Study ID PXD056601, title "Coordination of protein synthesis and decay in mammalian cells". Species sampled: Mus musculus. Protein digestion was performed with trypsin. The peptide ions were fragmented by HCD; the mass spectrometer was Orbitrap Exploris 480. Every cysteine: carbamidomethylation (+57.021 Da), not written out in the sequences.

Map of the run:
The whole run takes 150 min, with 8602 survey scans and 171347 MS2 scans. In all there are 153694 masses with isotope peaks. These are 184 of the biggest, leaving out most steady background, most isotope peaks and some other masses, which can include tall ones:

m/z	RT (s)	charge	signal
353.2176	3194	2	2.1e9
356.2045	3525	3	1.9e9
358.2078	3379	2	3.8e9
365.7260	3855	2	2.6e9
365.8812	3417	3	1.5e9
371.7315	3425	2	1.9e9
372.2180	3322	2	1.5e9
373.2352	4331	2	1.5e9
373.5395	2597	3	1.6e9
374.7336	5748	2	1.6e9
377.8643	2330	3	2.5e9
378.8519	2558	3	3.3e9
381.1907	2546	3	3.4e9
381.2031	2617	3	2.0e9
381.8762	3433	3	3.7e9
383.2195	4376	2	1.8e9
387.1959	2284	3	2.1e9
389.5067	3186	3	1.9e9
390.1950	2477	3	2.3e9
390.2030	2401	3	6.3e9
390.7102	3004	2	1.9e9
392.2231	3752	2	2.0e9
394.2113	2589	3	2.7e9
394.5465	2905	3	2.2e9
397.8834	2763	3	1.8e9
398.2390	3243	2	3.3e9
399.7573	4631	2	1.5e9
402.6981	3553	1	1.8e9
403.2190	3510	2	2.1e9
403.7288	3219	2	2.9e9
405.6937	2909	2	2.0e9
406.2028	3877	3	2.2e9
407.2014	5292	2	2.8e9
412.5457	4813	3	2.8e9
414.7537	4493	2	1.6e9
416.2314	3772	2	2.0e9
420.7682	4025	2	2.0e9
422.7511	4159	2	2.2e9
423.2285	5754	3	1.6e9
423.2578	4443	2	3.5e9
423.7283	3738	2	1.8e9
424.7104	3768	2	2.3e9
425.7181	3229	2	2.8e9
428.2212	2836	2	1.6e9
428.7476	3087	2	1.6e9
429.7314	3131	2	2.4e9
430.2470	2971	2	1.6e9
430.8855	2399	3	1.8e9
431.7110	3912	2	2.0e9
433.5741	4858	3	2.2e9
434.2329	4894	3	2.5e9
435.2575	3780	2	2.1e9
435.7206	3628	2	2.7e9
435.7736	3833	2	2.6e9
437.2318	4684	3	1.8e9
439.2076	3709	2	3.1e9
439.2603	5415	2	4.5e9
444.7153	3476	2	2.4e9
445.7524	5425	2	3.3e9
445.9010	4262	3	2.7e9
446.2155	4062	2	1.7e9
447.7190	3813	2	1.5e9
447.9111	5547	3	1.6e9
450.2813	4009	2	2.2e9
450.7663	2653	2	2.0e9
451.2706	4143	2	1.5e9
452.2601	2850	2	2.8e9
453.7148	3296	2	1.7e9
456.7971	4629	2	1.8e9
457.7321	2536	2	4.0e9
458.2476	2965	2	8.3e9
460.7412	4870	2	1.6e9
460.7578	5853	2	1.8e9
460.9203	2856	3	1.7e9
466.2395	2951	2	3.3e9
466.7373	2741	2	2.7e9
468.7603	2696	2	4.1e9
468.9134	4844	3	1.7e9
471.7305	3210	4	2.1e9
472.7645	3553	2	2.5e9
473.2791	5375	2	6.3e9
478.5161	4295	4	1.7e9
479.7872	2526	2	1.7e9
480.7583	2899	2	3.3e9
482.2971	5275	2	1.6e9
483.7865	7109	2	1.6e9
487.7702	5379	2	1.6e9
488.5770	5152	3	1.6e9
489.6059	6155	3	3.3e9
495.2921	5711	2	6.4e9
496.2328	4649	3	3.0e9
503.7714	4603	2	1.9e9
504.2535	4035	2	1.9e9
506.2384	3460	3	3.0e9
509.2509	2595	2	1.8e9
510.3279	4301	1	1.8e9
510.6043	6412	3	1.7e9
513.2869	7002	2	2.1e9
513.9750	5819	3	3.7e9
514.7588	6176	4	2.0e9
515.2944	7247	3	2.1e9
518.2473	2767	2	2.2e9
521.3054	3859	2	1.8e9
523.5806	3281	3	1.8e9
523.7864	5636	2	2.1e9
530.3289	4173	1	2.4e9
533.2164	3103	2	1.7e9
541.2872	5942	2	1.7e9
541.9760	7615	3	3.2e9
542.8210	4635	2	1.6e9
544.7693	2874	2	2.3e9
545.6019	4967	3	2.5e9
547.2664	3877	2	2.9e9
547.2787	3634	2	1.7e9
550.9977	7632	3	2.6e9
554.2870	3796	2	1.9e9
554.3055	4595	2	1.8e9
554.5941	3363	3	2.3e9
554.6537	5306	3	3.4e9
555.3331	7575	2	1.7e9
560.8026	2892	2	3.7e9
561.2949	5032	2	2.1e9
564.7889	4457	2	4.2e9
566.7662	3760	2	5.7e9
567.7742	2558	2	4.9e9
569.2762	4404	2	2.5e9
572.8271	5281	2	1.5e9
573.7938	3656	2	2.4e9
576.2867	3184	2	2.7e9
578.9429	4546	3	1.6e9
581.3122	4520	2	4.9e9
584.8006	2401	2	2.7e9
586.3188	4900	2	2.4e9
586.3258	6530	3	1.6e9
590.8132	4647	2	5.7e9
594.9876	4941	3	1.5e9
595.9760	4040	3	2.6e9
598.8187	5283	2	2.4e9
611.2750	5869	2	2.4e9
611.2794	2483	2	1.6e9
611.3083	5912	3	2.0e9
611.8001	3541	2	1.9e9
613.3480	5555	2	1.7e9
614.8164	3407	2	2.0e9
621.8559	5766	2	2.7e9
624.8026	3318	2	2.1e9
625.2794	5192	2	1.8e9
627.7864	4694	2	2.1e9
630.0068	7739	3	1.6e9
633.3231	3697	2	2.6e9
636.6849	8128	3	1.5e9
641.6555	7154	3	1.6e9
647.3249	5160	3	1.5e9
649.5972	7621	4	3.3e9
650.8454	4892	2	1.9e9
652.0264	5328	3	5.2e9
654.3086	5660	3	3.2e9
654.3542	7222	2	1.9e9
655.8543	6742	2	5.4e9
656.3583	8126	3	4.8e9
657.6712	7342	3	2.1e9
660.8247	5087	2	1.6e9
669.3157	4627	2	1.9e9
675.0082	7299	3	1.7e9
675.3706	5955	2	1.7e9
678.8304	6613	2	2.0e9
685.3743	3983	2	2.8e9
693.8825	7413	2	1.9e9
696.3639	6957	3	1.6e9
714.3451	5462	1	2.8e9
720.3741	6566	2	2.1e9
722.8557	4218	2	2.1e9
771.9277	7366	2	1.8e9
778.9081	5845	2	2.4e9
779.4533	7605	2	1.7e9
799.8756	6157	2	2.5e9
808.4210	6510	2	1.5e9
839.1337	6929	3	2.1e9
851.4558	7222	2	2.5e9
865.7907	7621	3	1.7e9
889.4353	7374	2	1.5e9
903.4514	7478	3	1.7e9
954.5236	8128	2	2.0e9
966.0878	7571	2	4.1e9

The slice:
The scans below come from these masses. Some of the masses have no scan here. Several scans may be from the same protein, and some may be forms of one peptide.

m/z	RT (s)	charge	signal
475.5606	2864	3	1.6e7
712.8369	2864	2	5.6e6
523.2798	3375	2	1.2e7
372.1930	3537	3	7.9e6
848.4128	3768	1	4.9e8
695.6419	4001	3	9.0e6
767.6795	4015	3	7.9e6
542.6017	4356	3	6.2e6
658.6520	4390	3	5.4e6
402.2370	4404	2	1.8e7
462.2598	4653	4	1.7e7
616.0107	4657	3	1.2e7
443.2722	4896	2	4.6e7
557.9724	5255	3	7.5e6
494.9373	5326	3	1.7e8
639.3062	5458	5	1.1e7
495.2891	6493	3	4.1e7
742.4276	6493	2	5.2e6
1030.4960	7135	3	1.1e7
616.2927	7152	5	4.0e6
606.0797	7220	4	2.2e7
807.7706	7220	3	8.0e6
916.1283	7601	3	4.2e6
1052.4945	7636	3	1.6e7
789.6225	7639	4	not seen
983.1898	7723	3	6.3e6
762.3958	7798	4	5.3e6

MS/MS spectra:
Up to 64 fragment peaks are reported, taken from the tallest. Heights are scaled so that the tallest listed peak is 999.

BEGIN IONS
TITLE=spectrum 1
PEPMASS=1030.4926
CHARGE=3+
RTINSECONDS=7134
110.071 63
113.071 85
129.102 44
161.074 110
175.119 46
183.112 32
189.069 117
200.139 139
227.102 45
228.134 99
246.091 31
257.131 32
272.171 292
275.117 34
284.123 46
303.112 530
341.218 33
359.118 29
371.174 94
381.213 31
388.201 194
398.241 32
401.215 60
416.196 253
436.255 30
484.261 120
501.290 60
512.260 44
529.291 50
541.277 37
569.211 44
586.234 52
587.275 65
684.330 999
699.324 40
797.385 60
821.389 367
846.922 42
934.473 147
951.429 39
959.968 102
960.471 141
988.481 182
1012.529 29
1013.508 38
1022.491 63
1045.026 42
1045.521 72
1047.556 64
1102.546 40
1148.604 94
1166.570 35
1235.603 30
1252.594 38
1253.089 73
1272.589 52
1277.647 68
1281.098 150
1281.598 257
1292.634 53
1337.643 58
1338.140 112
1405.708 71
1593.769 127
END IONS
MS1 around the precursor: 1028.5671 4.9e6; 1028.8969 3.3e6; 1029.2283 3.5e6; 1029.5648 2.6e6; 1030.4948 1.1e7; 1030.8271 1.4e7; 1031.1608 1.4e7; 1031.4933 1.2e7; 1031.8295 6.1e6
Annotated peaks:
  684.330 y6+
  303.112 b3+
  821.389 y7+
  272.171 y2+
  1281.598 y24++ M+1
  416.196 b4+
  388.201 a4+
  988.481 y18++
  1281.098 y24++
  934.473 y8+
  960.471 y17++ M+1
  200.139 NL-CO internal
  1593.769 y14+
  189.069 b2+
  1338.140 y25++ M+1
  161.074 a2+
  959.968 y17++
  228.134 NL internal
  1148.604 y10+
  1253.089 y23++ M+1
  1045.521 y19++ M+1
  1405.708 y12+
  1277.647 y11+
  587.275 y5+
  1047.556 y9+
  110.071 imm H
  797.385 y14++
  401.215 y3+
  1337.643 y25++
  1272.589 y24-NH3++
  284.123 GPE internal
  175.119 y1+
  227.102 PE internal
  846.922 y15++
  1045.026 y19++
  1252.594 y23++
  1166.570 y21++
  275.117 a3+
  341.218 NLL internal
  398.241 NLLG internal
  246.091 MN internal
  359.118 DEN internal
Best candidate: GMNLLGGDENLGPEVGMQETLLHPGEEPR
Est. probability: 99%
From: Protein SON (Son, Q9QX47)

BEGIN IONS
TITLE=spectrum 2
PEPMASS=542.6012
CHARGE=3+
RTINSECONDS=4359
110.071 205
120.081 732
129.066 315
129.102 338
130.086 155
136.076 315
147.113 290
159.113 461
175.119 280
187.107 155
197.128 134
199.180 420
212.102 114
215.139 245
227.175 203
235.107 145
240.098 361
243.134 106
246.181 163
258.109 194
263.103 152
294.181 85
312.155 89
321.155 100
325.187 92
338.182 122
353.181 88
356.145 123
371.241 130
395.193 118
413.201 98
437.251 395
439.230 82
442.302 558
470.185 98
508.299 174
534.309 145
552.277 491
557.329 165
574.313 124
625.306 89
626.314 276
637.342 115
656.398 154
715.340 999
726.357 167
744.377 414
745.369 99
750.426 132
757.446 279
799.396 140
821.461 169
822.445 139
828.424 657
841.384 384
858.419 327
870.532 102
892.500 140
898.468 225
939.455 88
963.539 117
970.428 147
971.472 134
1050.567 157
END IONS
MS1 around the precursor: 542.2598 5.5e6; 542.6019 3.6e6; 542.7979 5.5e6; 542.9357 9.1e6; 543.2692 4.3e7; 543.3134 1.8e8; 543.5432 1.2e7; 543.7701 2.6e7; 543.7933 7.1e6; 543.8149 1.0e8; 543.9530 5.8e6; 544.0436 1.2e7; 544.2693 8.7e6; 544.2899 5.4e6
Annotated peaks:
  120.081 imm F
  175.119 y1+
  110.071 imm H
  508.299 y4+
  821.461 y7+
  1050.567 y10+
  263.103 b2+
  235.107 a2+
  892.500 y8+
  750.426 y6+
  371.241 y3+
  574.313 y11++
  963.539 y9+
  637.342 y5+
Best candidate: FDSEPSAAALEHPVR
Est. probability: 99%
From: Protein SON (Son, Q9QX47)
Likely also present: QSLTVDPVVK, charge 2, m/z 543.31; its peaks: y1+ 147.113, y2+ 246.181, y4+ 442.302, y5+ 557.329, y6+ 656.398, y7+ 757.446, y8+ 870.532

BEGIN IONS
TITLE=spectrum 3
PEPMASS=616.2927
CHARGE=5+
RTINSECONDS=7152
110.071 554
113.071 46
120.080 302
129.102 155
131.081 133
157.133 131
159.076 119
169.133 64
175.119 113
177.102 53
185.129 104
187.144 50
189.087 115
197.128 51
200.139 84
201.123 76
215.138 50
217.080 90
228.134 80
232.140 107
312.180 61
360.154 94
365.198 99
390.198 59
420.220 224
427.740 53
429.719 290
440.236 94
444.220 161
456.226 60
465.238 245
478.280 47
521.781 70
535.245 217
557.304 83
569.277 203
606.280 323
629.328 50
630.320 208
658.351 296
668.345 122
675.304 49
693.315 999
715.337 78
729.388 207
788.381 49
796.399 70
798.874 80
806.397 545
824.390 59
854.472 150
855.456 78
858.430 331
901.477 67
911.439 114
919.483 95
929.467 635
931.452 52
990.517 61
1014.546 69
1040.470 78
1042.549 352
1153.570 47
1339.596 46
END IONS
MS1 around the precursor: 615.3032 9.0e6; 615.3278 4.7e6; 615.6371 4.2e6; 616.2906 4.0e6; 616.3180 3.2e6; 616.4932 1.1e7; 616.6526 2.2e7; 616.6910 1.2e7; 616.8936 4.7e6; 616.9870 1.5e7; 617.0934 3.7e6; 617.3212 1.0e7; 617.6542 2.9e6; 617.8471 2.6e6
Annotated peaks:
  110.071 imm H
  120.080 imm F
  569.277 y4+
  131.081 a2+
  668.345 y5+
  159.076 b2+
  911.439 y7+
  175.119 y1+
  440.236 y3+
  715.337 y11++
  1040.470 y8+
  796.399 y6+
  312.180 y2+
  456.226 y7++
  390.198 y6-NH3++
  931.452 b9+
  1153.570 y9+
Best candidate: ASESDAEIKDMKETIFELEDQVEQHR
Est. probability: 90%
From: Cytospin-B (Specc1, Q5SXY1)

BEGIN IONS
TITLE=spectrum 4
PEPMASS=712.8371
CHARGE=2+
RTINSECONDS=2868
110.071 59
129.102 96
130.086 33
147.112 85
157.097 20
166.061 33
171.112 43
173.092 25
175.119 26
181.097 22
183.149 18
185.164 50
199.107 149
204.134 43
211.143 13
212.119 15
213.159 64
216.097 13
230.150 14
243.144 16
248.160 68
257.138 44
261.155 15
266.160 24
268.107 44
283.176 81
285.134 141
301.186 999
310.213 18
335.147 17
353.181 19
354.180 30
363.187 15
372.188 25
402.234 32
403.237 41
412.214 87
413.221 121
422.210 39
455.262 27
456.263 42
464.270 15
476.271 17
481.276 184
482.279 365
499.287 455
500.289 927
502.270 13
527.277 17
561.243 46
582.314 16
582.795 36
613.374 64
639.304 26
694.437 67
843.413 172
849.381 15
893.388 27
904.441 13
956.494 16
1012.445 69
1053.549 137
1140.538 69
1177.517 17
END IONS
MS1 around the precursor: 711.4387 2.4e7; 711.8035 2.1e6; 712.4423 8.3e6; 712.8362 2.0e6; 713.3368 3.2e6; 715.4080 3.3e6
Annotated peaks:
  285.134 b2+
  129.102 y1-H2O+
  147.112 y1+
  1140.538 y9+
  1012.445 y8+
  248.160 y2+
  110.071 imm H
  257.138 a2+
  130.086 y1-NH3+
  639.304 y10++
  476.271 y4+
  1177.517 b9+
  849.381 y7+
  363.187 y3+
  230.150 y2-H2O+
Best candidate: FHKYEEDLDTK
Est. probability: 90%
From: rRNA methyltransferase 3, mitochondrial (Mrm3, Q5ND52)

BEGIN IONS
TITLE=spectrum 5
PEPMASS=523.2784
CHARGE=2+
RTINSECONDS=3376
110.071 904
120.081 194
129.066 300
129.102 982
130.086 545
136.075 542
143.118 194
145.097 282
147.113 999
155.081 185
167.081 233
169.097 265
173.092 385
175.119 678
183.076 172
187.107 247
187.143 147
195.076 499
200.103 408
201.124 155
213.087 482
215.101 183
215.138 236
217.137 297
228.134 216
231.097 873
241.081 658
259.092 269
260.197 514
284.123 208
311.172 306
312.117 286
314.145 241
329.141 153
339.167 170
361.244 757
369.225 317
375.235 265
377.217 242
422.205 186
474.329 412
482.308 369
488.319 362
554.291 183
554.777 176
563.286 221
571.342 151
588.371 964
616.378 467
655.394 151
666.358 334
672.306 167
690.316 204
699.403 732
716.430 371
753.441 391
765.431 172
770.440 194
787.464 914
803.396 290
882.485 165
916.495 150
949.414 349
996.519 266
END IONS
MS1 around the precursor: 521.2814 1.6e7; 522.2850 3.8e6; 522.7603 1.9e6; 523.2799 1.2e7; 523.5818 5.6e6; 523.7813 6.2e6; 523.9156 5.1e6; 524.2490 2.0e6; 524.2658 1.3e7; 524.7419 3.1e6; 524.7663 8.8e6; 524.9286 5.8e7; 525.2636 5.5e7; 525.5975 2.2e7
Annotated peaks:
  147.113 y1+
  129.102 y1-H2O+
  588.371 y5+
  787.464 y7+
  231.097 a2+
  361.244 y3+
  699.403 y6-NH3+
  241.081 b2-H2O+
  130.086 y1-NH3+
  260.197 y2+
  474.329 y4+
  716.430 y6+
  312.117 b3-H2O+
  259.092 b2+
  314.145 AQN internal
  770.440 y7-NH3+
  571.342 y5-NH3+
Best candidate: EEAQNLTLK
Est. probability: 99%
From: Isoform 2 of CLIP-associating protein 2 (Clasp2, Q8BRT1-5) (or a close relative)
Likely also present: VDNDENEHQLSLR, charge 3, m/z 523.58; its peaks: y1+ 175.119, b2+ 215.101, y3+ 375.235, y4+ 488.319, y5+ 616.378, y6+ 753.441, y8+ 996.519

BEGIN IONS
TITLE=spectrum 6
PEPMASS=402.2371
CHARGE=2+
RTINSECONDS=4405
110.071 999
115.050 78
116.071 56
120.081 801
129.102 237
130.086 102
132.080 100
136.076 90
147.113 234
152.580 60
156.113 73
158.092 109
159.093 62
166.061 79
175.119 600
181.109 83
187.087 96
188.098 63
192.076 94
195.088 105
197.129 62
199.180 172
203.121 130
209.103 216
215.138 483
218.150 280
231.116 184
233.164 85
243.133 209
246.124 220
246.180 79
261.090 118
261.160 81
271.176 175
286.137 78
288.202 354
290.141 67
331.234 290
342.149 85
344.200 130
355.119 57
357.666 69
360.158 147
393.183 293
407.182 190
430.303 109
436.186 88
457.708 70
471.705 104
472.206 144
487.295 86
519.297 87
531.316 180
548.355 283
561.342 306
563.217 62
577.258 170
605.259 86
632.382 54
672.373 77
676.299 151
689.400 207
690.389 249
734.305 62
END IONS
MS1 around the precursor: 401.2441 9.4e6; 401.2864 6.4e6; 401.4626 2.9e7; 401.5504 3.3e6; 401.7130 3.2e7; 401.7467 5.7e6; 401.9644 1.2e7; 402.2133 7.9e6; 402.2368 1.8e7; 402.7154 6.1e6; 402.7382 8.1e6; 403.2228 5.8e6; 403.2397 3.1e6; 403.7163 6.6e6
Annotated peaks:
  215.138 a2+
  561.342 y5+
  331.234 y3+
  218.150 y2+
  690.389 y6+
  129.102 y1-H2O+
  147.113 y1+
  243.133 b2+
  360.158 EMV internal
  344.200 MVL internal
  430.303 y4+
  130.086 y1-NH3+
  342.149 EMV-H2O internal
  672.373 y6-H2O+
Best candidate: LEMVLAK
Est. probability: 99%
From: Isoform 2 of CLIP-associating protein 2 (Clasp2, Q8BRT1-5) (or a close relative)

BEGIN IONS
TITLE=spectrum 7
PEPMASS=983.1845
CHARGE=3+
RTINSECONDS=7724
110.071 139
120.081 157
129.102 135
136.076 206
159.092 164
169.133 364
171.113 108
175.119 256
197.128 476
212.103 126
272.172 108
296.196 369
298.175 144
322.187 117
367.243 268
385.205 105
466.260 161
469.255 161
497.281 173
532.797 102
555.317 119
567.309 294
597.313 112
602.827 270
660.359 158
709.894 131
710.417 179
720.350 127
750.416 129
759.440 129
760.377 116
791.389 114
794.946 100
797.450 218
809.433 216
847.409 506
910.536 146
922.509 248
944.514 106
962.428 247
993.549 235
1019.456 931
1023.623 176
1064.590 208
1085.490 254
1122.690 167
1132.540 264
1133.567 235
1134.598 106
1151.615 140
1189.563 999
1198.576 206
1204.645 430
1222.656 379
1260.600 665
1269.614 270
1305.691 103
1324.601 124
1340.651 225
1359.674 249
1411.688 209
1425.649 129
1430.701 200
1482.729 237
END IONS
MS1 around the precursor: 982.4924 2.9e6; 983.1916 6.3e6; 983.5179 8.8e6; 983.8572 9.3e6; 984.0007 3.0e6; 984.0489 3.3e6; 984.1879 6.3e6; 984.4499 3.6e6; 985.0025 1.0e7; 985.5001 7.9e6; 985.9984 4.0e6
Annotated peaks:
  1189.563 y10+
  1019.456 y8+
  1260.600 y11+
  847.409 y6+
  197.128 PV internal
  1204.645 b13-H2O+
  1222.656 b13+
  296.196 PVV internal
  169.133 PV-CO internal
  567.309 b12-H2O++
  602.827 b13-H2O++
  1132.540 y9+
  175.119 y1+
  1359.674 y12+
  922.509 b9+
  962.428 y7+
  993.549 b10+
  809.433 b8+
  1064.590 b11+
  136.076 imm Y
  1430.701 y13+
  497.281 b10++
  469.255 y3+
  660.359 b14++
  120.081 imm F
  1151.615 b12+
  110.071 imm H
  709.894 b15++
  750.416 b16-H2O++
  322.187 y2+
  760.377 y5+
  597.313 y4+
  171.113 VA internal
  532.797 b11++
  794.946 b17++
Best candidate: YPHLVAGALAASAPVVAVAGLGDSYQFFR
Est. probability: 99%
From: Dipeptidyl peptidase 2 (Dpp7, Q9ET22)

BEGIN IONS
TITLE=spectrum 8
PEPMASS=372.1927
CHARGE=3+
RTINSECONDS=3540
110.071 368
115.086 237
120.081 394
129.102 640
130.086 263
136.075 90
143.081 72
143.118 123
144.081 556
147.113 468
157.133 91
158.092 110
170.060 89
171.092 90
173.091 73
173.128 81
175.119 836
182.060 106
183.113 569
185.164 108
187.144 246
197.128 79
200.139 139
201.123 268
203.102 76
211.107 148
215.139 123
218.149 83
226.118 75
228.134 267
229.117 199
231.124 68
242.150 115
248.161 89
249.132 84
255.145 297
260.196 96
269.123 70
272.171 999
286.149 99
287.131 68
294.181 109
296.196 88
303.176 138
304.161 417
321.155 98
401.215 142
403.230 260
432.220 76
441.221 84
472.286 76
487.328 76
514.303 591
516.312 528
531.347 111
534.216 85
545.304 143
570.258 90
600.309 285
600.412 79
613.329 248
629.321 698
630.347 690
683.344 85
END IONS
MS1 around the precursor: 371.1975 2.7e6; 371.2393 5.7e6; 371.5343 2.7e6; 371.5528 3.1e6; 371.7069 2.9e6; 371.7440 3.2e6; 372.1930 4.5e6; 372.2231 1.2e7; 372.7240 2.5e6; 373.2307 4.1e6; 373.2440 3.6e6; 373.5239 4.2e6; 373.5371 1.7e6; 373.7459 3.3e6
Annotated peaks:
  175.119 y1+
  304.161 y2+
  120.081 imm F
  110.071 imm H
  228.134 b2+
  211.107 b2-NH3+
  545.304 b5+
  200.139 a2+
  158.092 y1-NH3+
  286.149 y2-H2O+
  570.258 y4+
  683.344 y5+
  441.221 y3+
  432.220 b4+
  287.131 y2-NH3+
Best candidate: LNGFLEHER
Est. probability: 99%
From: Cytospin-B (Specc1, Q5SXY1)

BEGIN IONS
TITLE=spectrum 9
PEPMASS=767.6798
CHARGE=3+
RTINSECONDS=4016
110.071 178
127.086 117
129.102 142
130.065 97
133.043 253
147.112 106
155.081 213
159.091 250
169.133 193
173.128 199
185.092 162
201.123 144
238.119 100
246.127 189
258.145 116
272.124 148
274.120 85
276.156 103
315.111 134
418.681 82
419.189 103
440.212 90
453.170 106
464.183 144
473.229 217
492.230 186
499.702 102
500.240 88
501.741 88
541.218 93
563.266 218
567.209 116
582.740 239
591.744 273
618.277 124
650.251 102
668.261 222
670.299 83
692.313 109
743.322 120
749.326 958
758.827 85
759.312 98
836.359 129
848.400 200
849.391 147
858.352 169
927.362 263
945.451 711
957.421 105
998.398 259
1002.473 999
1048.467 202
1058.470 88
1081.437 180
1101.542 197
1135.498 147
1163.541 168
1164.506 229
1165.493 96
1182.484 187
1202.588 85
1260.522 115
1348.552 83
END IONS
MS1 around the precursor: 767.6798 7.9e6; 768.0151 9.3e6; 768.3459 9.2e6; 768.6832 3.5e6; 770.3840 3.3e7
Annotated peaks:
  1002.473 y10+
  749.326 y7+
  945.451 y9+
  591.744 b11-H2O++
  927.362 b8+
  998.398 b9+
  133.043 imm C(cam)
  668.261 b6+
  563.266 y5+
  473.229 y9++
  155.081 GP internal
  848.400 y8+
  173.128 TV-CO internal
  1101.542 y11+
  1182.484 b11-H2O+
  492.230 y4+
  1081.437 b10-H2O+
  110.071 imm H
  464.183 b8++
  201.123 TV internal
  129.102 y1-H2O+
  127.086 GP-CO internal
  258.145 y2-H2O+
  567.209 b5+
  692.313 y6+
  453.170 b4+
  147.112 y1+
  276.156 y2+
  650.251 b6-H2O+
  499.702 b9++
  541.218 b10-H2O++
  501.741 y10++
  1202.588 y12+
Best candidate: DAEHNTVCATTVGPVGEASEEK
Est. probability: 99%
From: Protein SON (Son, Q9QX47)

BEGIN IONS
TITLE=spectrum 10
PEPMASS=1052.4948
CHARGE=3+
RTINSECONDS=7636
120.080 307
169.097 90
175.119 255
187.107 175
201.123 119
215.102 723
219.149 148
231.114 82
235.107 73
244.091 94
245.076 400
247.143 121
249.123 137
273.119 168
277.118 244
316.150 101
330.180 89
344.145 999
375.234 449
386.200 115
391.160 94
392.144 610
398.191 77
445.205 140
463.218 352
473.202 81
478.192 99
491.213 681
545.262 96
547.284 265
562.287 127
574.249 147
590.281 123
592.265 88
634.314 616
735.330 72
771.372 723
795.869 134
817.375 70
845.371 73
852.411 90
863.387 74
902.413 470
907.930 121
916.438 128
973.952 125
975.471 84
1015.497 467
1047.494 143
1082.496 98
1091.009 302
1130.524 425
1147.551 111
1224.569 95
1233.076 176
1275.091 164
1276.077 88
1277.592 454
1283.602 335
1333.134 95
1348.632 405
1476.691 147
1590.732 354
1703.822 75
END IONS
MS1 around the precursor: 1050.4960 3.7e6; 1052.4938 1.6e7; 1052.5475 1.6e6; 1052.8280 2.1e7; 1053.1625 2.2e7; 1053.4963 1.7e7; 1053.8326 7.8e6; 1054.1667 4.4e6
Annotated peaks:
  344.145 b3+
  215.102 b2+
  771.372 y7+
  491.213 b4+
  634.314 y6+
  392.144 DEF internal
  902.413 y8+
  1015.497 y9+
  1277.592 y11+
  375.234 y3+
  1130.524 y10+
  1348.632 y12+
  245.076 DE internal
  1590.732 y14+
  463.218 a4+
  1283.602 y23++
  120.080 imm F
  1091.009 y19++
  547.284 y5+
  175.119 y1+
  277.118 EF internal
  1233.076 y22++
  187.107 a2+
  273.119 TGN internal
  1275.091 y23-NH3++
  219.149 FV-CO internal
  1476.691 y13+
  1047.494 y18++
  249.123 EF-CO internal
  795.869 y14++
  916.438 y16++
  562.287 a5+
  973.952 y17++
  590.281 b5+
  907.930 y16-NH3++
  247.143 FV internal
  201.123 VT internal
  386.200 TGNL internal
  1147.551 y20++
  316.150 a3+
  478.192 SFDQ internal
  1082.496 y19-NH3++
  1333.134 y24++
  1224.569 y22-NH3++
  391.160 FDQ internal
  244.091 DQ internal
  852.411 y15++
  975.471 b9+
  473.202 b4-H2O+
  1703.822 y15+
  845.371 b8-NH3+
  235.107 SF internal
Best candidate: VDEFVTGNLSFDQINQAFDLMHSGDSIR
Est. probability: 99%
From: Alcohol dehydrogenase class-3 (Adh5, P28474)

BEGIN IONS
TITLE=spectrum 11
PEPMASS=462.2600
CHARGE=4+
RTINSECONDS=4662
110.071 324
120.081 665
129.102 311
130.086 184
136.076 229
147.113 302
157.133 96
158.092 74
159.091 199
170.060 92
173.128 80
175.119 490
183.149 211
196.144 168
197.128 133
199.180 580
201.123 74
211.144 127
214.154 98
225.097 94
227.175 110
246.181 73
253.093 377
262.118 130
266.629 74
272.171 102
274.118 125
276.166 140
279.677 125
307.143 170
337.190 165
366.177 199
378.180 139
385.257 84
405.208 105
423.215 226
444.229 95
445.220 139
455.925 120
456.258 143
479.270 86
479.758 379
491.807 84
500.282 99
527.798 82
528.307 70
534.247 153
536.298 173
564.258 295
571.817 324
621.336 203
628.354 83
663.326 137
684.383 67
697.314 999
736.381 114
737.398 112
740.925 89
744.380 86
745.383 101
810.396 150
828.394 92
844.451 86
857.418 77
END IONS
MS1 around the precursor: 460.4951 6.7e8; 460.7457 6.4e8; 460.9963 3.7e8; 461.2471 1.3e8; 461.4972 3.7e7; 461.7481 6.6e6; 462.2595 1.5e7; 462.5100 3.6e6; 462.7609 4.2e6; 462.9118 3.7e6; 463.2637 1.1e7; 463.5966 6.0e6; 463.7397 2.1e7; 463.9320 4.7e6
Annotated peaks:
  110.071 imm H
  129.102 y1-H2O+
  147.113 y1+
  366.177 b3+
  130.086 y1-NH3+
  740.925 y12++
  491.807 y8++
  201.123 a2+
  246.181 y2+
  684.383 y11++
Best candidate: IDHLQEQLRPLEQVK
Est. probability: 90%
From: Calcium uniporter regulatory subunit MCUb, mitochondrial (Mcub, Q810S1)

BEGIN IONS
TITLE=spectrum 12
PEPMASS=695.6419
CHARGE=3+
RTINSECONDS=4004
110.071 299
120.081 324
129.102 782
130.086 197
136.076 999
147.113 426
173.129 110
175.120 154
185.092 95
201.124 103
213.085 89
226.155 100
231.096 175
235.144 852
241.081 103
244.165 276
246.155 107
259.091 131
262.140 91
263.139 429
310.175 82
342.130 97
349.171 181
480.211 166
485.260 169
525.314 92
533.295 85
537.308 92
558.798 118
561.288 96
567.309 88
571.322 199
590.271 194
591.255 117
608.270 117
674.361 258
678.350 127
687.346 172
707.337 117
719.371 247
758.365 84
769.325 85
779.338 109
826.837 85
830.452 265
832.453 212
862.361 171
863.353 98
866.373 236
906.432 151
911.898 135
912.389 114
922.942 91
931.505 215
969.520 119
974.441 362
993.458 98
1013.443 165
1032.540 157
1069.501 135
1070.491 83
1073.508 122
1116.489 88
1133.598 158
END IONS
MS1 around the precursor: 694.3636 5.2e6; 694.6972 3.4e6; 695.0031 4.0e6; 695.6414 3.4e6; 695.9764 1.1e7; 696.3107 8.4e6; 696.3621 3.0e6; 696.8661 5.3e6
Annotated peaks:
  136.076 imm Y
  235.144 a2+
  129.102 y1-H2O+
  263.139 b2+
  147.113 y1+
  110.071 imm H
  130.086 y1-NH3+
  349.171 y3+
  862.361 y15++
  480.211 y4+
  906.432 y8+
  911.898 y16++
  1069.501 y9+
  608.270 y5+
  707.337 y6+
  912.389 b16++
  262.140 y2+
  769.325 y13++
  826.837 y14++
Best candidate: VYVADNCGHYAQVQMSDK
Est. probability: 99%
From: rRNA methyltransferase 3, mitochondrial (Mrm3, Q5ND52)

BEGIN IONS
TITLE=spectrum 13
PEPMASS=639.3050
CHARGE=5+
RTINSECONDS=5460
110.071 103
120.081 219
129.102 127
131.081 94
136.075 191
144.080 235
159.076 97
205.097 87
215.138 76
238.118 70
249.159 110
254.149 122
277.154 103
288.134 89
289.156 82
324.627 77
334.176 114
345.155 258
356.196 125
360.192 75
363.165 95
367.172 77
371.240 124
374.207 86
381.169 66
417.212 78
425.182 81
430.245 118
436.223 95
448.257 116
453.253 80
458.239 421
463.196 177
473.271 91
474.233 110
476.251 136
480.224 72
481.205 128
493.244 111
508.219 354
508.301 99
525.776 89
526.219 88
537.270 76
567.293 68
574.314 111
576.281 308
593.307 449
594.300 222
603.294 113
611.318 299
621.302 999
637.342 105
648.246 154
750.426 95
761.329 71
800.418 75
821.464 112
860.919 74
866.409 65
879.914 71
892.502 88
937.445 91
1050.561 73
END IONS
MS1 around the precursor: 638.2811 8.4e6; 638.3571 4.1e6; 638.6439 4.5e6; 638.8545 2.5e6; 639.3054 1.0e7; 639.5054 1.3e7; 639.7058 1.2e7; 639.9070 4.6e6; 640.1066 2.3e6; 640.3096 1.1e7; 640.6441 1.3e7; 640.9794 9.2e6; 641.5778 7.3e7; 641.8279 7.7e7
Against scan 2, the neutral mass is about 1566.71 Da heavier. Shared peaks include that scan's y3+, y4+, y5+, y6+, y7+, y8+, y10+ and y11++.
Annotated peaks:
  120.081 imm F
  648.246 b6+
  371.240 y3+
  821.464 y7+
  574.314 y11++
  637.342 y5+
  110.071 imm H
  508.301 y4+
  750.426 y6+
  473.271 y9-H2O++
  892.502 y8+
  324.627 b6++
  1050.561 y10+
  761.329 b7+
  381.169 b7++
Best candidate: SHHDGNLESDSFLKFDSEPSAAALEHPVR
Est. probability: 90%
From: Protein SON (Son, Q9QX47)

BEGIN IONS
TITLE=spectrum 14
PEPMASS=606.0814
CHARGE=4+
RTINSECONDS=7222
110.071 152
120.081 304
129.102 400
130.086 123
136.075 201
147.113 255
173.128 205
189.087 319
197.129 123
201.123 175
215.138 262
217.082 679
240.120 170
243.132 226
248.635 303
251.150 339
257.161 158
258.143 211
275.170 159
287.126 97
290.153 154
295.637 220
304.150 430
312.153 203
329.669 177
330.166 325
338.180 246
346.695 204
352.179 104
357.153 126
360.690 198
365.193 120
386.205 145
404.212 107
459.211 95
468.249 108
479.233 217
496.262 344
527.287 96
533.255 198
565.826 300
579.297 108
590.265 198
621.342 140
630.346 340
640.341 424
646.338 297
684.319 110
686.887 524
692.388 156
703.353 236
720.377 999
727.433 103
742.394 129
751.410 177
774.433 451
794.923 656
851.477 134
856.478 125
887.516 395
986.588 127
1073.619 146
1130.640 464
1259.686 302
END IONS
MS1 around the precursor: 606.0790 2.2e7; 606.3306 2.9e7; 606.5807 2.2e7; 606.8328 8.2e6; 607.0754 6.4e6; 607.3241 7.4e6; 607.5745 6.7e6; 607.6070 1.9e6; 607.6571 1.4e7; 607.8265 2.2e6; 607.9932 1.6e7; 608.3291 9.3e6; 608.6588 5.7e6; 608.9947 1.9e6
Annotated peaks:
  720.377 b6+
  217.082 SE internal
  794.923 y14++
  686.887 y12++
  1130.640 y10+
  774.433 y6+
  304.150 b5++
  129.102 y1-H2O+
  887.516 y7+
  630.346 y11++
  251.150 b2+
  330.166 ISE internal
  189.087 SE-CO internal
  1259.686 y11+
  565.826 y10++
  646.338 y5+
  215.138 EL-CO internal
  147.113 y1+
  703.353 b6-NH3+
  243.132 EL internal
  295.637 b5-NH3++
  479.233 b4+
  258.143 y2-NH3+
  173.128 IS-CO internal
  312.153 ISE-H2O internal
  533.255 y4+
  360.690 b6++
  590.265 b5-NH3+
  751.410 y13++
  201.123 IS internal
  240.120 b4++
  275.170 y2+
  257.161 y2-H2O+
  110.071 imm H
  1073.619 y9+
  386.205 y3-H2O+
  621.342 y11-H2O++
  742.394 y13-H2O++
  986.588 y8+
  357.153 NNQ internal
  130.086 y1-NH3+
  365.193 b3+
  404.212 y3+
  352.179 b6-NH3++
  459.211 SELE internal
Best candidate: LHNNQLISELEGSVIKLEEQK
Est. probability: 99%
From: Cytospin-B (Specc1, Q5SXY1)

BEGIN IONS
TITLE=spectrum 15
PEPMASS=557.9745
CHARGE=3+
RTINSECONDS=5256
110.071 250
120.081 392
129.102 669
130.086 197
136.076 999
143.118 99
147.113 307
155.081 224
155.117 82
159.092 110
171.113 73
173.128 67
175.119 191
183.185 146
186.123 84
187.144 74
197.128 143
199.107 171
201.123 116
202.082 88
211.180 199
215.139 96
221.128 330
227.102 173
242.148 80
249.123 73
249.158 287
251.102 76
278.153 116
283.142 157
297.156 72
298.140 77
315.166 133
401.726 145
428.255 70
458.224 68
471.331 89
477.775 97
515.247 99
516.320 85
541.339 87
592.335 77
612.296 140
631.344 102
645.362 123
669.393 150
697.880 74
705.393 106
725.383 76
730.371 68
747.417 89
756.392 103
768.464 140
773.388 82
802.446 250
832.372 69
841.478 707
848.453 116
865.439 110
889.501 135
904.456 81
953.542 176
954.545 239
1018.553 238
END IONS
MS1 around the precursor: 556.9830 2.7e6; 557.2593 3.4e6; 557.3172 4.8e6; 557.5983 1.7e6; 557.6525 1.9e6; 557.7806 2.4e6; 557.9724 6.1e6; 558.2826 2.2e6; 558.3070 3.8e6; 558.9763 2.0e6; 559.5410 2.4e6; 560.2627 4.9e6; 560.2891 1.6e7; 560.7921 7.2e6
Annotated peaks:
  129.102 y1-H2O+
  147.113 y1+
  130.086 y1-NH3+
  669.393 b6+
  768.464 b7+
  645.362 y5+
  756.392 y6-NH3+
  515.247 y4-NH3+
  541.339 b5+
  186.123 b2+
  904.456 y7+
  428.255 b4+
Best candidate: KGLELQVMQLQQEK
Est. probability: 85%
From: FYVE and coiled-coil domain-containing protein 1 (Fyco1, Q8VDC1)

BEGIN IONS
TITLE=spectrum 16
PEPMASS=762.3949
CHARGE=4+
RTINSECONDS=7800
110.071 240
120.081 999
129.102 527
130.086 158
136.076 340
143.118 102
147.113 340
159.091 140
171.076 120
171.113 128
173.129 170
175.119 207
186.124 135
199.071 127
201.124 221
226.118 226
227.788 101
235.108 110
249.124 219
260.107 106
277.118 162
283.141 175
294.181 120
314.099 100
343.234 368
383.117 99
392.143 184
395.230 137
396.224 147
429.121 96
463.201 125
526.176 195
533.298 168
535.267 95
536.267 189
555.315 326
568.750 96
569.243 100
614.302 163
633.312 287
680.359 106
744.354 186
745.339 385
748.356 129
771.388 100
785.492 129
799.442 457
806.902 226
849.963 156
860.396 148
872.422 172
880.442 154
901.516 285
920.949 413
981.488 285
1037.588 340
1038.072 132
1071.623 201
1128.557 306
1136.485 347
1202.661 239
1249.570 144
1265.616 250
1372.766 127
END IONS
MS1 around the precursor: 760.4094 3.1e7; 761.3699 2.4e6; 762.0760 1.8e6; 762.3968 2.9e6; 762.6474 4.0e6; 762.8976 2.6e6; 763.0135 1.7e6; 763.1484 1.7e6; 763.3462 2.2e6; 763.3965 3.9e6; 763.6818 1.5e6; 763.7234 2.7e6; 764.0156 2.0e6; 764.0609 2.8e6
Annotated peaks:
  120.081 imm F
  129.102 y1-H2O+
  799.442 y15++
  343.234 y3+
  1136.485 b9+
  147.113 y1+
  555.315 y5+
  901.516 y8+
  1202.661 y11+
  226.118 PQ internal
  201.124 VT internal
  249.124 a2+
  1071.623 y10+
  392.143 b3+
  283.141 PQG internal
  173.129 VT-CO internal
  533.298 y15+++
  277.118 b2+
  130.086 y1-NH3+
  849.963 y16++
  396.224 PQGI internal
  1249.570 b10+
  159.091 imm W
  748.356 b6+
  171.113 GI internal
  1372.766 y13+
  143.118 GI-CO internal
  568.750 b9++
Best candidate: FEDIKDWSDLVTPQGIMGIFAKPDPVK
Est. probability: 99%
From: rRNA methyltransferase 3, mitochondrial (Mrm3, Q5ND52)
Likely also present: ESDDPMAYIHFTAEGEVTFK, charge 3, m/z 763.01; its peaks: y2+ 294.181, y3+ 395.230, y6+ 680.359, y8+ 880.442, y9+ 981.488, y10+ 1128.557, y11+ 1265.616

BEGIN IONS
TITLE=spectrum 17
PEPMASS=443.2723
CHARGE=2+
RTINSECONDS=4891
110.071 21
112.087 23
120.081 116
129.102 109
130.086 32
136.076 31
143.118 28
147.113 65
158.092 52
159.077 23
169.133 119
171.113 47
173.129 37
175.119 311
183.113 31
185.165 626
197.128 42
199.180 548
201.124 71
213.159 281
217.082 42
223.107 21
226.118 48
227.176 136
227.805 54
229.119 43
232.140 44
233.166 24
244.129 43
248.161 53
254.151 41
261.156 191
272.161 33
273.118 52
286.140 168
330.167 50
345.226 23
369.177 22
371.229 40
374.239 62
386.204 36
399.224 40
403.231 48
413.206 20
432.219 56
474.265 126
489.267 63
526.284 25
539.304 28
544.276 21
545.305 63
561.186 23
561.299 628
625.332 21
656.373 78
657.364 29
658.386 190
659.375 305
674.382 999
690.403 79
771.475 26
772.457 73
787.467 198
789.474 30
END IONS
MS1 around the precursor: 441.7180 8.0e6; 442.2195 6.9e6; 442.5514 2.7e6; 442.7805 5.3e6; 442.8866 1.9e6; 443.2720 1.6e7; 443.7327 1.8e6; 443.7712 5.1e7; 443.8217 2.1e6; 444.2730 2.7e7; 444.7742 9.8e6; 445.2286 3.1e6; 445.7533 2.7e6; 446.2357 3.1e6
Annotated peaks:
  199.180 a2+
  659.375 y6+
  261.156 y2+
  286.140 GID internal
  227.176 b2+
  129.102 y1-H2O+
  772.457 y7+
  147.113 y1+
  489.267 y4+
  374.239 y3+
  244.129 y2-NH3+
  399.224 IGID internal
  130.086 y1-NH3+
Best candidate: IIGIDINK
Est. probability: 95%
From: Alcohol dehydrogenase class-3 (Adh5, P28474) (or a close relative)
Likely also present: VLLSALDR, charge 2, m/z 443.77; its peaks: y1+ 175.119, b2+ 213.159, y3+ 403.231, y4+ 474.265, y5+ 561.299, y6+ 674.382, y7+ 787.467

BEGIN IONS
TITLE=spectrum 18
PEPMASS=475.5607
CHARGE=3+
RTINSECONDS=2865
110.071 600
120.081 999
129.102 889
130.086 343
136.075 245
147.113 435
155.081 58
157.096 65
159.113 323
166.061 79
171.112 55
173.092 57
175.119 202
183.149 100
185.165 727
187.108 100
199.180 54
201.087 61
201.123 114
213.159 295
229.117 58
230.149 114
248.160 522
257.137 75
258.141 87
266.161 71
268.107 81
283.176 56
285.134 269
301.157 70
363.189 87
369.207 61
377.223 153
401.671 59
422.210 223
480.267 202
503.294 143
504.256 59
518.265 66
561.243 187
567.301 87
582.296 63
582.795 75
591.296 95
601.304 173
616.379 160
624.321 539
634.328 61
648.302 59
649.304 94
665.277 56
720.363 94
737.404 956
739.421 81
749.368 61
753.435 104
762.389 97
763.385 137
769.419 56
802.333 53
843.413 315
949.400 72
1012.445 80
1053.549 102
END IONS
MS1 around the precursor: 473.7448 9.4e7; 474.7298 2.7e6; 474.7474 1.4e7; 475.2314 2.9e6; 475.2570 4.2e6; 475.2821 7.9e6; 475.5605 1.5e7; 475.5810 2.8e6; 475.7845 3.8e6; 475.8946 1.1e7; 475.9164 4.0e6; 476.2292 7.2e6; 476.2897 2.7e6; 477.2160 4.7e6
Same neutral mass as scan 4, in a different charge state and at about the same time. Shared peaks include scan 4's b2+, y1+, y2+, y3+ and y8+.
Annotated peaks:
  120.081 imm F
  129.102 y1-H2O+
  110.071 imm H
  248.160 y2+
  147.113 y1+
  130.086 y1-NH3+
  285.134 b2+
  136.075 imm Y
  230.149 y2-H2O+
  591.296 y5+
  363.189 y3+
  1012.445 y8+
  257.137 a2+
  949.400 b7+
  173.092 y3-H2O++
Best candidate: FHKYEEDLDTK
Est. probability: 99%
From: rRNA methyltransferase 3, mitochondrial (Mrm3, Q5ND52)
Likely also present: VILGSPAHR, charge 2, m/z 475.28; its peaks: y1+ 175.119, b2+ 213.159, y4+ 480.267, y5+ 567.301, y6+ 624.321, y7+ 737.404

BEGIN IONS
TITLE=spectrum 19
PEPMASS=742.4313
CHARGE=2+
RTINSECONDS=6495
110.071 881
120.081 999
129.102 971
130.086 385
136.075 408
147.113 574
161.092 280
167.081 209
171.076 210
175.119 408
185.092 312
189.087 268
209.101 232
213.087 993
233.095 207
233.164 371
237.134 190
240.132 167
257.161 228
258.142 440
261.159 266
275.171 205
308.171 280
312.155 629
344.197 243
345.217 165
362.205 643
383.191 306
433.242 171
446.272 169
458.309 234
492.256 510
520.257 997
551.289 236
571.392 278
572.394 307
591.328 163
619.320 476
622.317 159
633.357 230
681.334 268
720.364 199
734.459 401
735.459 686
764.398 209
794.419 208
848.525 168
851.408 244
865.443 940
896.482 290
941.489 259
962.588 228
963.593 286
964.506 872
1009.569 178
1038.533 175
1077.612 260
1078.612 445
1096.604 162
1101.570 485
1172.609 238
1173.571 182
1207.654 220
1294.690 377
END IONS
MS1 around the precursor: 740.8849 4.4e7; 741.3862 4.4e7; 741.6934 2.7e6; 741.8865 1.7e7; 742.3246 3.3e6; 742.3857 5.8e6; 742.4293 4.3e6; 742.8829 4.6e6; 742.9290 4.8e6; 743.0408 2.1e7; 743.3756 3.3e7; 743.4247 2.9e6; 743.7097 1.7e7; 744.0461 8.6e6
Annotated peaks:
  120.081 imm F
  129.102 y1-H2O+
  110.071 imm H
  362.205 b3+
  147.113 y1+
  258.142 y2-NH3+
  130.086 y1-NH3+
  233.164 a2+
  896.482 y7+
  261.159 b2+
  344.197 b3-H2O+
  257.161 y2-H2O+
  275.171 y2+
  1009.569 y8+
  1096.604 b9+
Best candidate: LFTILHLEEIQK
Est. probability: 99%
From: Calcium uniporter regulatory subunit MCUb, mitochondrial (Mcub, Q810S1)

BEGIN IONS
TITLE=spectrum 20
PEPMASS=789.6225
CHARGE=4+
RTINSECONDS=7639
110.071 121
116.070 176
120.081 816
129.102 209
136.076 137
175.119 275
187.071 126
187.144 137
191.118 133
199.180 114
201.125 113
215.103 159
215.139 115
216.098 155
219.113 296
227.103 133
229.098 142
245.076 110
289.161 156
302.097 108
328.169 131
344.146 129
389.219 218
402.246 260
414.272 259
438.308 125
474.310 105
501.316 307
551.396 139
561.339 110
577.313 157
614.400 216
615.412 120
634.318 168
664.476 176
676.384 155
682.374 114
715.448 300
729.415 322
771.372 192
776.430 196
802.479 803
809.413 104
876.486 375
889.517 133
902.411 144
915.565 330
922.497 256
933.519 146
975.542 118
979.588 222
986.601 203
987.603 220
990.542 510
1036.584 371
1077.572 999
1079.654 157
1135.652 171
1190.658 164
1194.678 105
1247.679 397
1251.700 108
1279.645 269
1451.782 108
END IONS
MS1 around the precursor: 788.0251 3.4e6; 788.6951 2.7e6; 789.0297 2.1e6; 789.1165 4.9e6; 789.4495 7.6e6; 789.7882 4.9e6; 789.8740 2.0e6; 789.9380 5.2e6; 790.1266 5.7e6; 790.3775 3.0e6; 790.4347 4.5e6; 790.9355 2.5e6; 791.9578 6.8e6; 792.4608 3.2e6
Same neutral mass as scan 10, at another charge and at about the same time. Recurring here: that scan's b2+, b3+, y1+, y6+, y7+ and y8+.
Annotated peaks:
  120.081 imm F
  175.119 y1+
  771.372 y7+
  634.318 y6+
  215.103 b2+
  902.411 y8+
  344.146 b3+
  110.071 imm H
Best candidate: VDEFVTGNLSFDQINQAFDLMHSGDSIR
Est. probability: 60%
From: Alcohol dehydrogenase class-3 (Adh5, P28474), if the peptide is right
Likely also present: KPLVIIAEDVDGEALSTLVLNR, charge 3, m/z 789.11; its peaks: y2+ 289.161, y3+ 402.246, b4+ 438.308, y4+ 501.316, b5+ 551.396, y5+ 614.400, b6+ 664.476, y6+ 715.448, y7+ 802.479, y8+ 915.565, b9+ 979.588, y9+ 986.601

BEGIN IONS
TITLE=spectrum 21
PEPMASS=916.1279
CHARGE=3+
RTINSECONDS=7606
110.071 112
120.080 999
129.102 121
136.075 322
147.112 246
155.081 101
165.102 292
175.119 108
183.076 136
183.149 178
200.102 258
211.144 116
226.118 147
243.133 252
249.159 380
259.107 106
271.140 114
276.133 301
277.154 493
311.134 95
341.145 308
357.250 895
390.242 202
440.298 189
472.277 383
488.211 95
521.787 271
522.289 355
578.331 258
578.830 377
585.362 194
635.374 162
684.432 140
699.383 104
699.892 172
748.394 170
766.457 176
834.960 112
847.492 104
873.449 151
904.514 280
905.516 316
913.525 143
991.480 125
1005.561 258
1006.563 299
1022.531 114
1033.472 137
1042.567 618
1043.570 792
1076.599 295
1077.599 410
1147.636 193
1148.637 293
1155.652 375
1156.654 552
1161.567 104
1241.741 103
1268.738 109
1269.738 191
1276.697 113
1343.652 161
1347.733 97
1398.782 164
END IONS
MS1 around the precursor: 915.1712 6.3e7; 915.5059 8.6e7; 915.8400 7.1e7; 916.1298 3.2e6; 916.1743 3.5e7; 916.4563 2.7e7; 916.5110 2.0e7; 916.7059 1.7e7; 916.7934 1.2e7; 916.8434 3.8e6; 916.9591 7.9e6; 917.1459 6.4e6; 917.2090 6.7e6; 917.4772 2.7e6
Annotated peaks:
  120.080 imm F
  276.133 b2+
  873.449 y7+
  1033.472 y8+
  1022.531 y18++
  175.119 y1+
  259.107 b2-NH3+
  1161.567 y9+
Best candidate: FQADLQTAVVVANDIKCEAQQELR
Est. probability: 90%
From: Cytospin-B (Specc1, Q5SXY1)
Likely also present: GIIRPGTAFELLEAQAATGYVIDPIK, charge 3, m/z 915.17; its peaks: y1+ 147.112, y3+ 357.250, b4+ 440.298, y4+ 472.277, y5+ 585.362, y6+ 684.432, b8+ 766.457, y7+ 847.492, y8+ 904.514, b9+ 913.525, y9+ 1005.561, b10+ 1042.567, y10+ 1076.599, y11+ 1147.636, b11+ 1155.652, b12+ 1268.738

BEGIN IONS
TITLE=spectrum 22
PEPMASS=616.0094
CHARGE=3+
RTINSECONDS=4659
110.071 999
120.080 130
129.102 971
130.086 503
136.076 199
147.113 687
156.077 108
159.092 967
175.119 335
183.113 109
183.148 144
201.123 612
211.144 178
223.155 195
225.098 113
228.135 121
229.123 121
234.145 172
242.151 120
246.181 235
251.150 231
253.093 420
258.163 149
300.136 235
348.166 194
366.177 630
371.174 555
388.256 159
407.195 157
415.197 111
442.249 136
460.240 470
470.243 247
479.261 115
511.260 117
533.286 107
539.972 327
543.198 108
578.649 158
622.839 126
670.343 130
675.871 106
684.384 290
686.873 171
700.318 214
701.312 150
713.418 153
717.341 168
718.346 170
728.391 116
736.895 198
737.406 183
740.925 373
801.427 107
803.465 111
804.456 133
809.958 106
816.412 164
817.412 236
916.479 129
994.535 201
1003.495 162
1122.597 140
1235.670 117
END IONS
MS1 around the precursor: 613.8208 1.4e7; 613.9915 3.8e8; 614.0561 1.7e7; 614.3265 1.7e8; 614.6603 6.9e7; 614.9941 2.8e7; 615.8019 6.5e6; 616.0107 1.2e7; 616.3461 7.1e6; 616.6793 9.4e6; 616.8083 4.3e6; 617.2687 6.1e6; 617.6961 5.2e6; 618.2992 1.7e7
Same neutral mass as scan 11, in a different charge state and at about the same time. Recurring here: that scan's b3+, y1+, y2+, y11++ and y12++.
Annotated peaks:
  110.071 imm H
  129.102 y1-H2O+
  147.113 y1+
  366.177 b3+
  201.123 a2+
  130.086 y1-NH3+
  740.925 y12++
  539.972 y13+++
  684.384 y11++
  246.181 y2+
  736.895 b12++
  348.166 b3-H2O+
  718.346 b6-H2O+
  713.418 y6+
  479.261 b4+
  675.871 y11-NH3++
Best candidate: IDHLQEQLRPLEQVK
Est. probability: 90%
From: Calcium uniporter regulatory subunit MCUb, mitochondrial (Mcub, Q810S1)
Likely also present: DIWVQEPESK, charge 2, m/z 615.80; its peaks: y2+ 234.145, b3+ 415.197, y4+ 460.240, y6+ 717.341, y7+ 816.412

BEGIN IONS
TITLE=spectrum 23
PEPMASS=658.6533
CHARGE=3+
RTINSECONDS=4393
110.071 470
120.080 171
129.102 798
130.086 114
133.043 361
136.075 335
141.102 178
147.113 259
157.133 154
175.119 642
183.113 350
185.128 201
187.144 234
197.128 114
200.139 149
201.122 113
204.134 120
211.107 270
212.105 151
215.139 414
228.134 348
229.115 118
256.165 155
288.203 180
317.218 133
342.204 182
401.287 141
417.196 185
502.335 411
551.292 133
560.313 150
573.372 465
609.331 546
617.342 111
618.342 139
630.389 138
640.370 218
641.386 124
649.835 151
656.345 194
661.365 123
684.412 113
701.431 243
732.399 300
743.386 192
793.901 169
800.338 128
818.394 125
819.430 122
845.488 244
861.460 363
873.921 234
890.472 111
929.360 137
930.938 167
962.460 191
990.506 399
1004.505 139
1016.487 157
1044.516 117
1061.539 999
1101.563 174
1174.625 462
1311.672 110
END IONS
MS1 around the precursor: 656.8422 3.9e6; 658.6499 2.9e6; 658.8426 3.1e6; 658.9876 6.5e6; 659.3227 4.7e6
Annotated peaks:
  1061.539 y9+
  175.119 y1+
  110.071 imm H
  573.372 y5+
  1174.625 y10+
  215.139 TL internal
  502.335 y4+
  990.506 y8+
  861.460 y7+
  133.043 imm C(cam)
  228.134 b2+
  211.107 b2-NH3+
  701.431 y6+
  873.921 y15++
  187.144 TL-CO internal
  185.128 LA internal
  656.345 y11++
  288.203 y2+
  793.901 y14++
  930.938 y16++
  157.133 LA-CO internal
  200.139 a2+
  401.287 y3+
  800.338 b7+
  1044.516 y9-NH3+
  197.128 TL-H2O internal
  1311.672 y11+
Best candidate: LNCTSSHLAECQATLLR
Est. probability: 99%
From: FYVE and coiled-coil domain-containing protein 1 (Fyco1, Q8VDC1)

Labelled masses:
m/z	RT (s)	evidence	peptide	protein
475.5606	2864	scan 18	FHKYEEDLDTK	Mrm3
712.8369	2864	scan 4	FHKYEEDLDTK	Mrm3
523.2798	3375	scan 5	EEAQNLTLK	Clasp2 (or a close relative)
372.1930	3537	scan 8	LNGFLEHER	Specc1
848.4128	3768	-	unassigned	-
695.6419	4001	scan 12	VYVADNCGHYAQVQMSDK	Mrm3
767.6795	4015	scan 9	DAEHNTVCATTVGPVGEASEEK	Son
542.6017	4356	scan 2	FDSEPSAAALEHPVR	Son
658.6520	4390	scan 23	LNCTSSHLAECQATLLR	Fyco1
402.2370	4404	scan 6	LEMVLAK	Clasp2 (or a close relative)
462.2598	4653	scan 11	IDHLQEQLRPLEQVK	Mcub
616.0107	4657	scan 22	IDHLQEQLRPLEQVK	Mcub
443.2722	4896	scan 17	IIGIDINK	Adh5 (or a close relative)
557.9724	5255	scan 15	KGLELQVMQLQQEK	Fyco1
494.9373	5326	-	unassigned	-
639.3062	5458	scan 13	SHHDGNLESDSFLKFDSEPSAAALEHPVR	Son
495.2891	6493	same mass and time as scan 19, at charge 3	LFTILHLEEIQK	Mcub
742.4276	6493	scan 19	LFTILHLEEIQK	Mcub
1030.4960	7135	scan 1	GMNLLGGDENLGPEVGMQETLLHPGEEPR	Son
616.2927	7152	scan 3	ASESDAEIKDMKETIFELEDQVEQHR	Specc1
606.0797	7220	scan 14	LHNNQLISELEGSVIKLEEQK	Specc1
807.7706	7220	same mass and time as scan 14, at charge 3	LHNNQLISELEGSVIKLEEQK	Specc1
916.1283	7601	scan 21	FQADLQTAVVVANDIKCEAQQELR	Specc1
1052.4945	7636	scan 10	VDEFVTGNLSFDQINQAFDLMHSGDSIR	Adh5
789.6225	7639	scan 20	VDEFVTGNLSFDQINQAFDLMHSGDSIR (uncertain)	Adh5, if the peptide is right
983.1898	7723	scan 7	YPHLVAGALAASAPVVAVAGLGDSYQFFR	Dpp7
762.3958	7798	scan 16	FEDIKDWSDLVTPQGIMGIFAKPDPVK	Mrm3

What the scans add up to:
- Scans 1, 2, 9 and 13: 4 peptides of Protein SON (Son, Q9QX47). These scans cover residues 142-170, 1515-1543 and 1573-1594 of its 2444 residues.
- Scans 3, 8, 14 and 21: 4 peptides of Cytospin-B (Specc1, Q5SXY1). These scans cover residues 518-526, 651-676, 680-700 and 724-747 of its 1067 residues.
- Scans 4, 12, 16 and 18: 3 peptides of rRNA methyltransferase 3, mitochondrial (Mrm3, Q5ND52). These scans cover residues 170-196, 284-301 and 316-326 of its 418 residues.
- Scans 5 and 6: 2 peptides of Isoform 2 of CLIP-associating protein 2 (Clasp2, Q8BRT1-5). These scans cover residues 109-117 and 216-222 of its 600 residues. Each could also come from a close relative.
- Scans 10 and 17: 2 peptides of Alcohol dehydrogenase class-3 (Adh5, P28474). These scans cover residues 219-226 and 342-369 of its 374 residues. 1 of the peptides could also come from a close relative. Scan 20 may belong here too.
- Scans 11, 19 and 22: 2 peptides of Calcium uniporter regulatory subunit MCUb, mitochondrial (Mcub, Q810S1). These scans cover residues 180-191 and 201-215 of its 345 residues.
- Scans 15 and 23: 2 peptides of FYVE and coiled-coil domain-containing protein 1 (Fyco1, Q8VDC1). These scans cover residues 904-917 and 1019-1035 of its 1437 residues.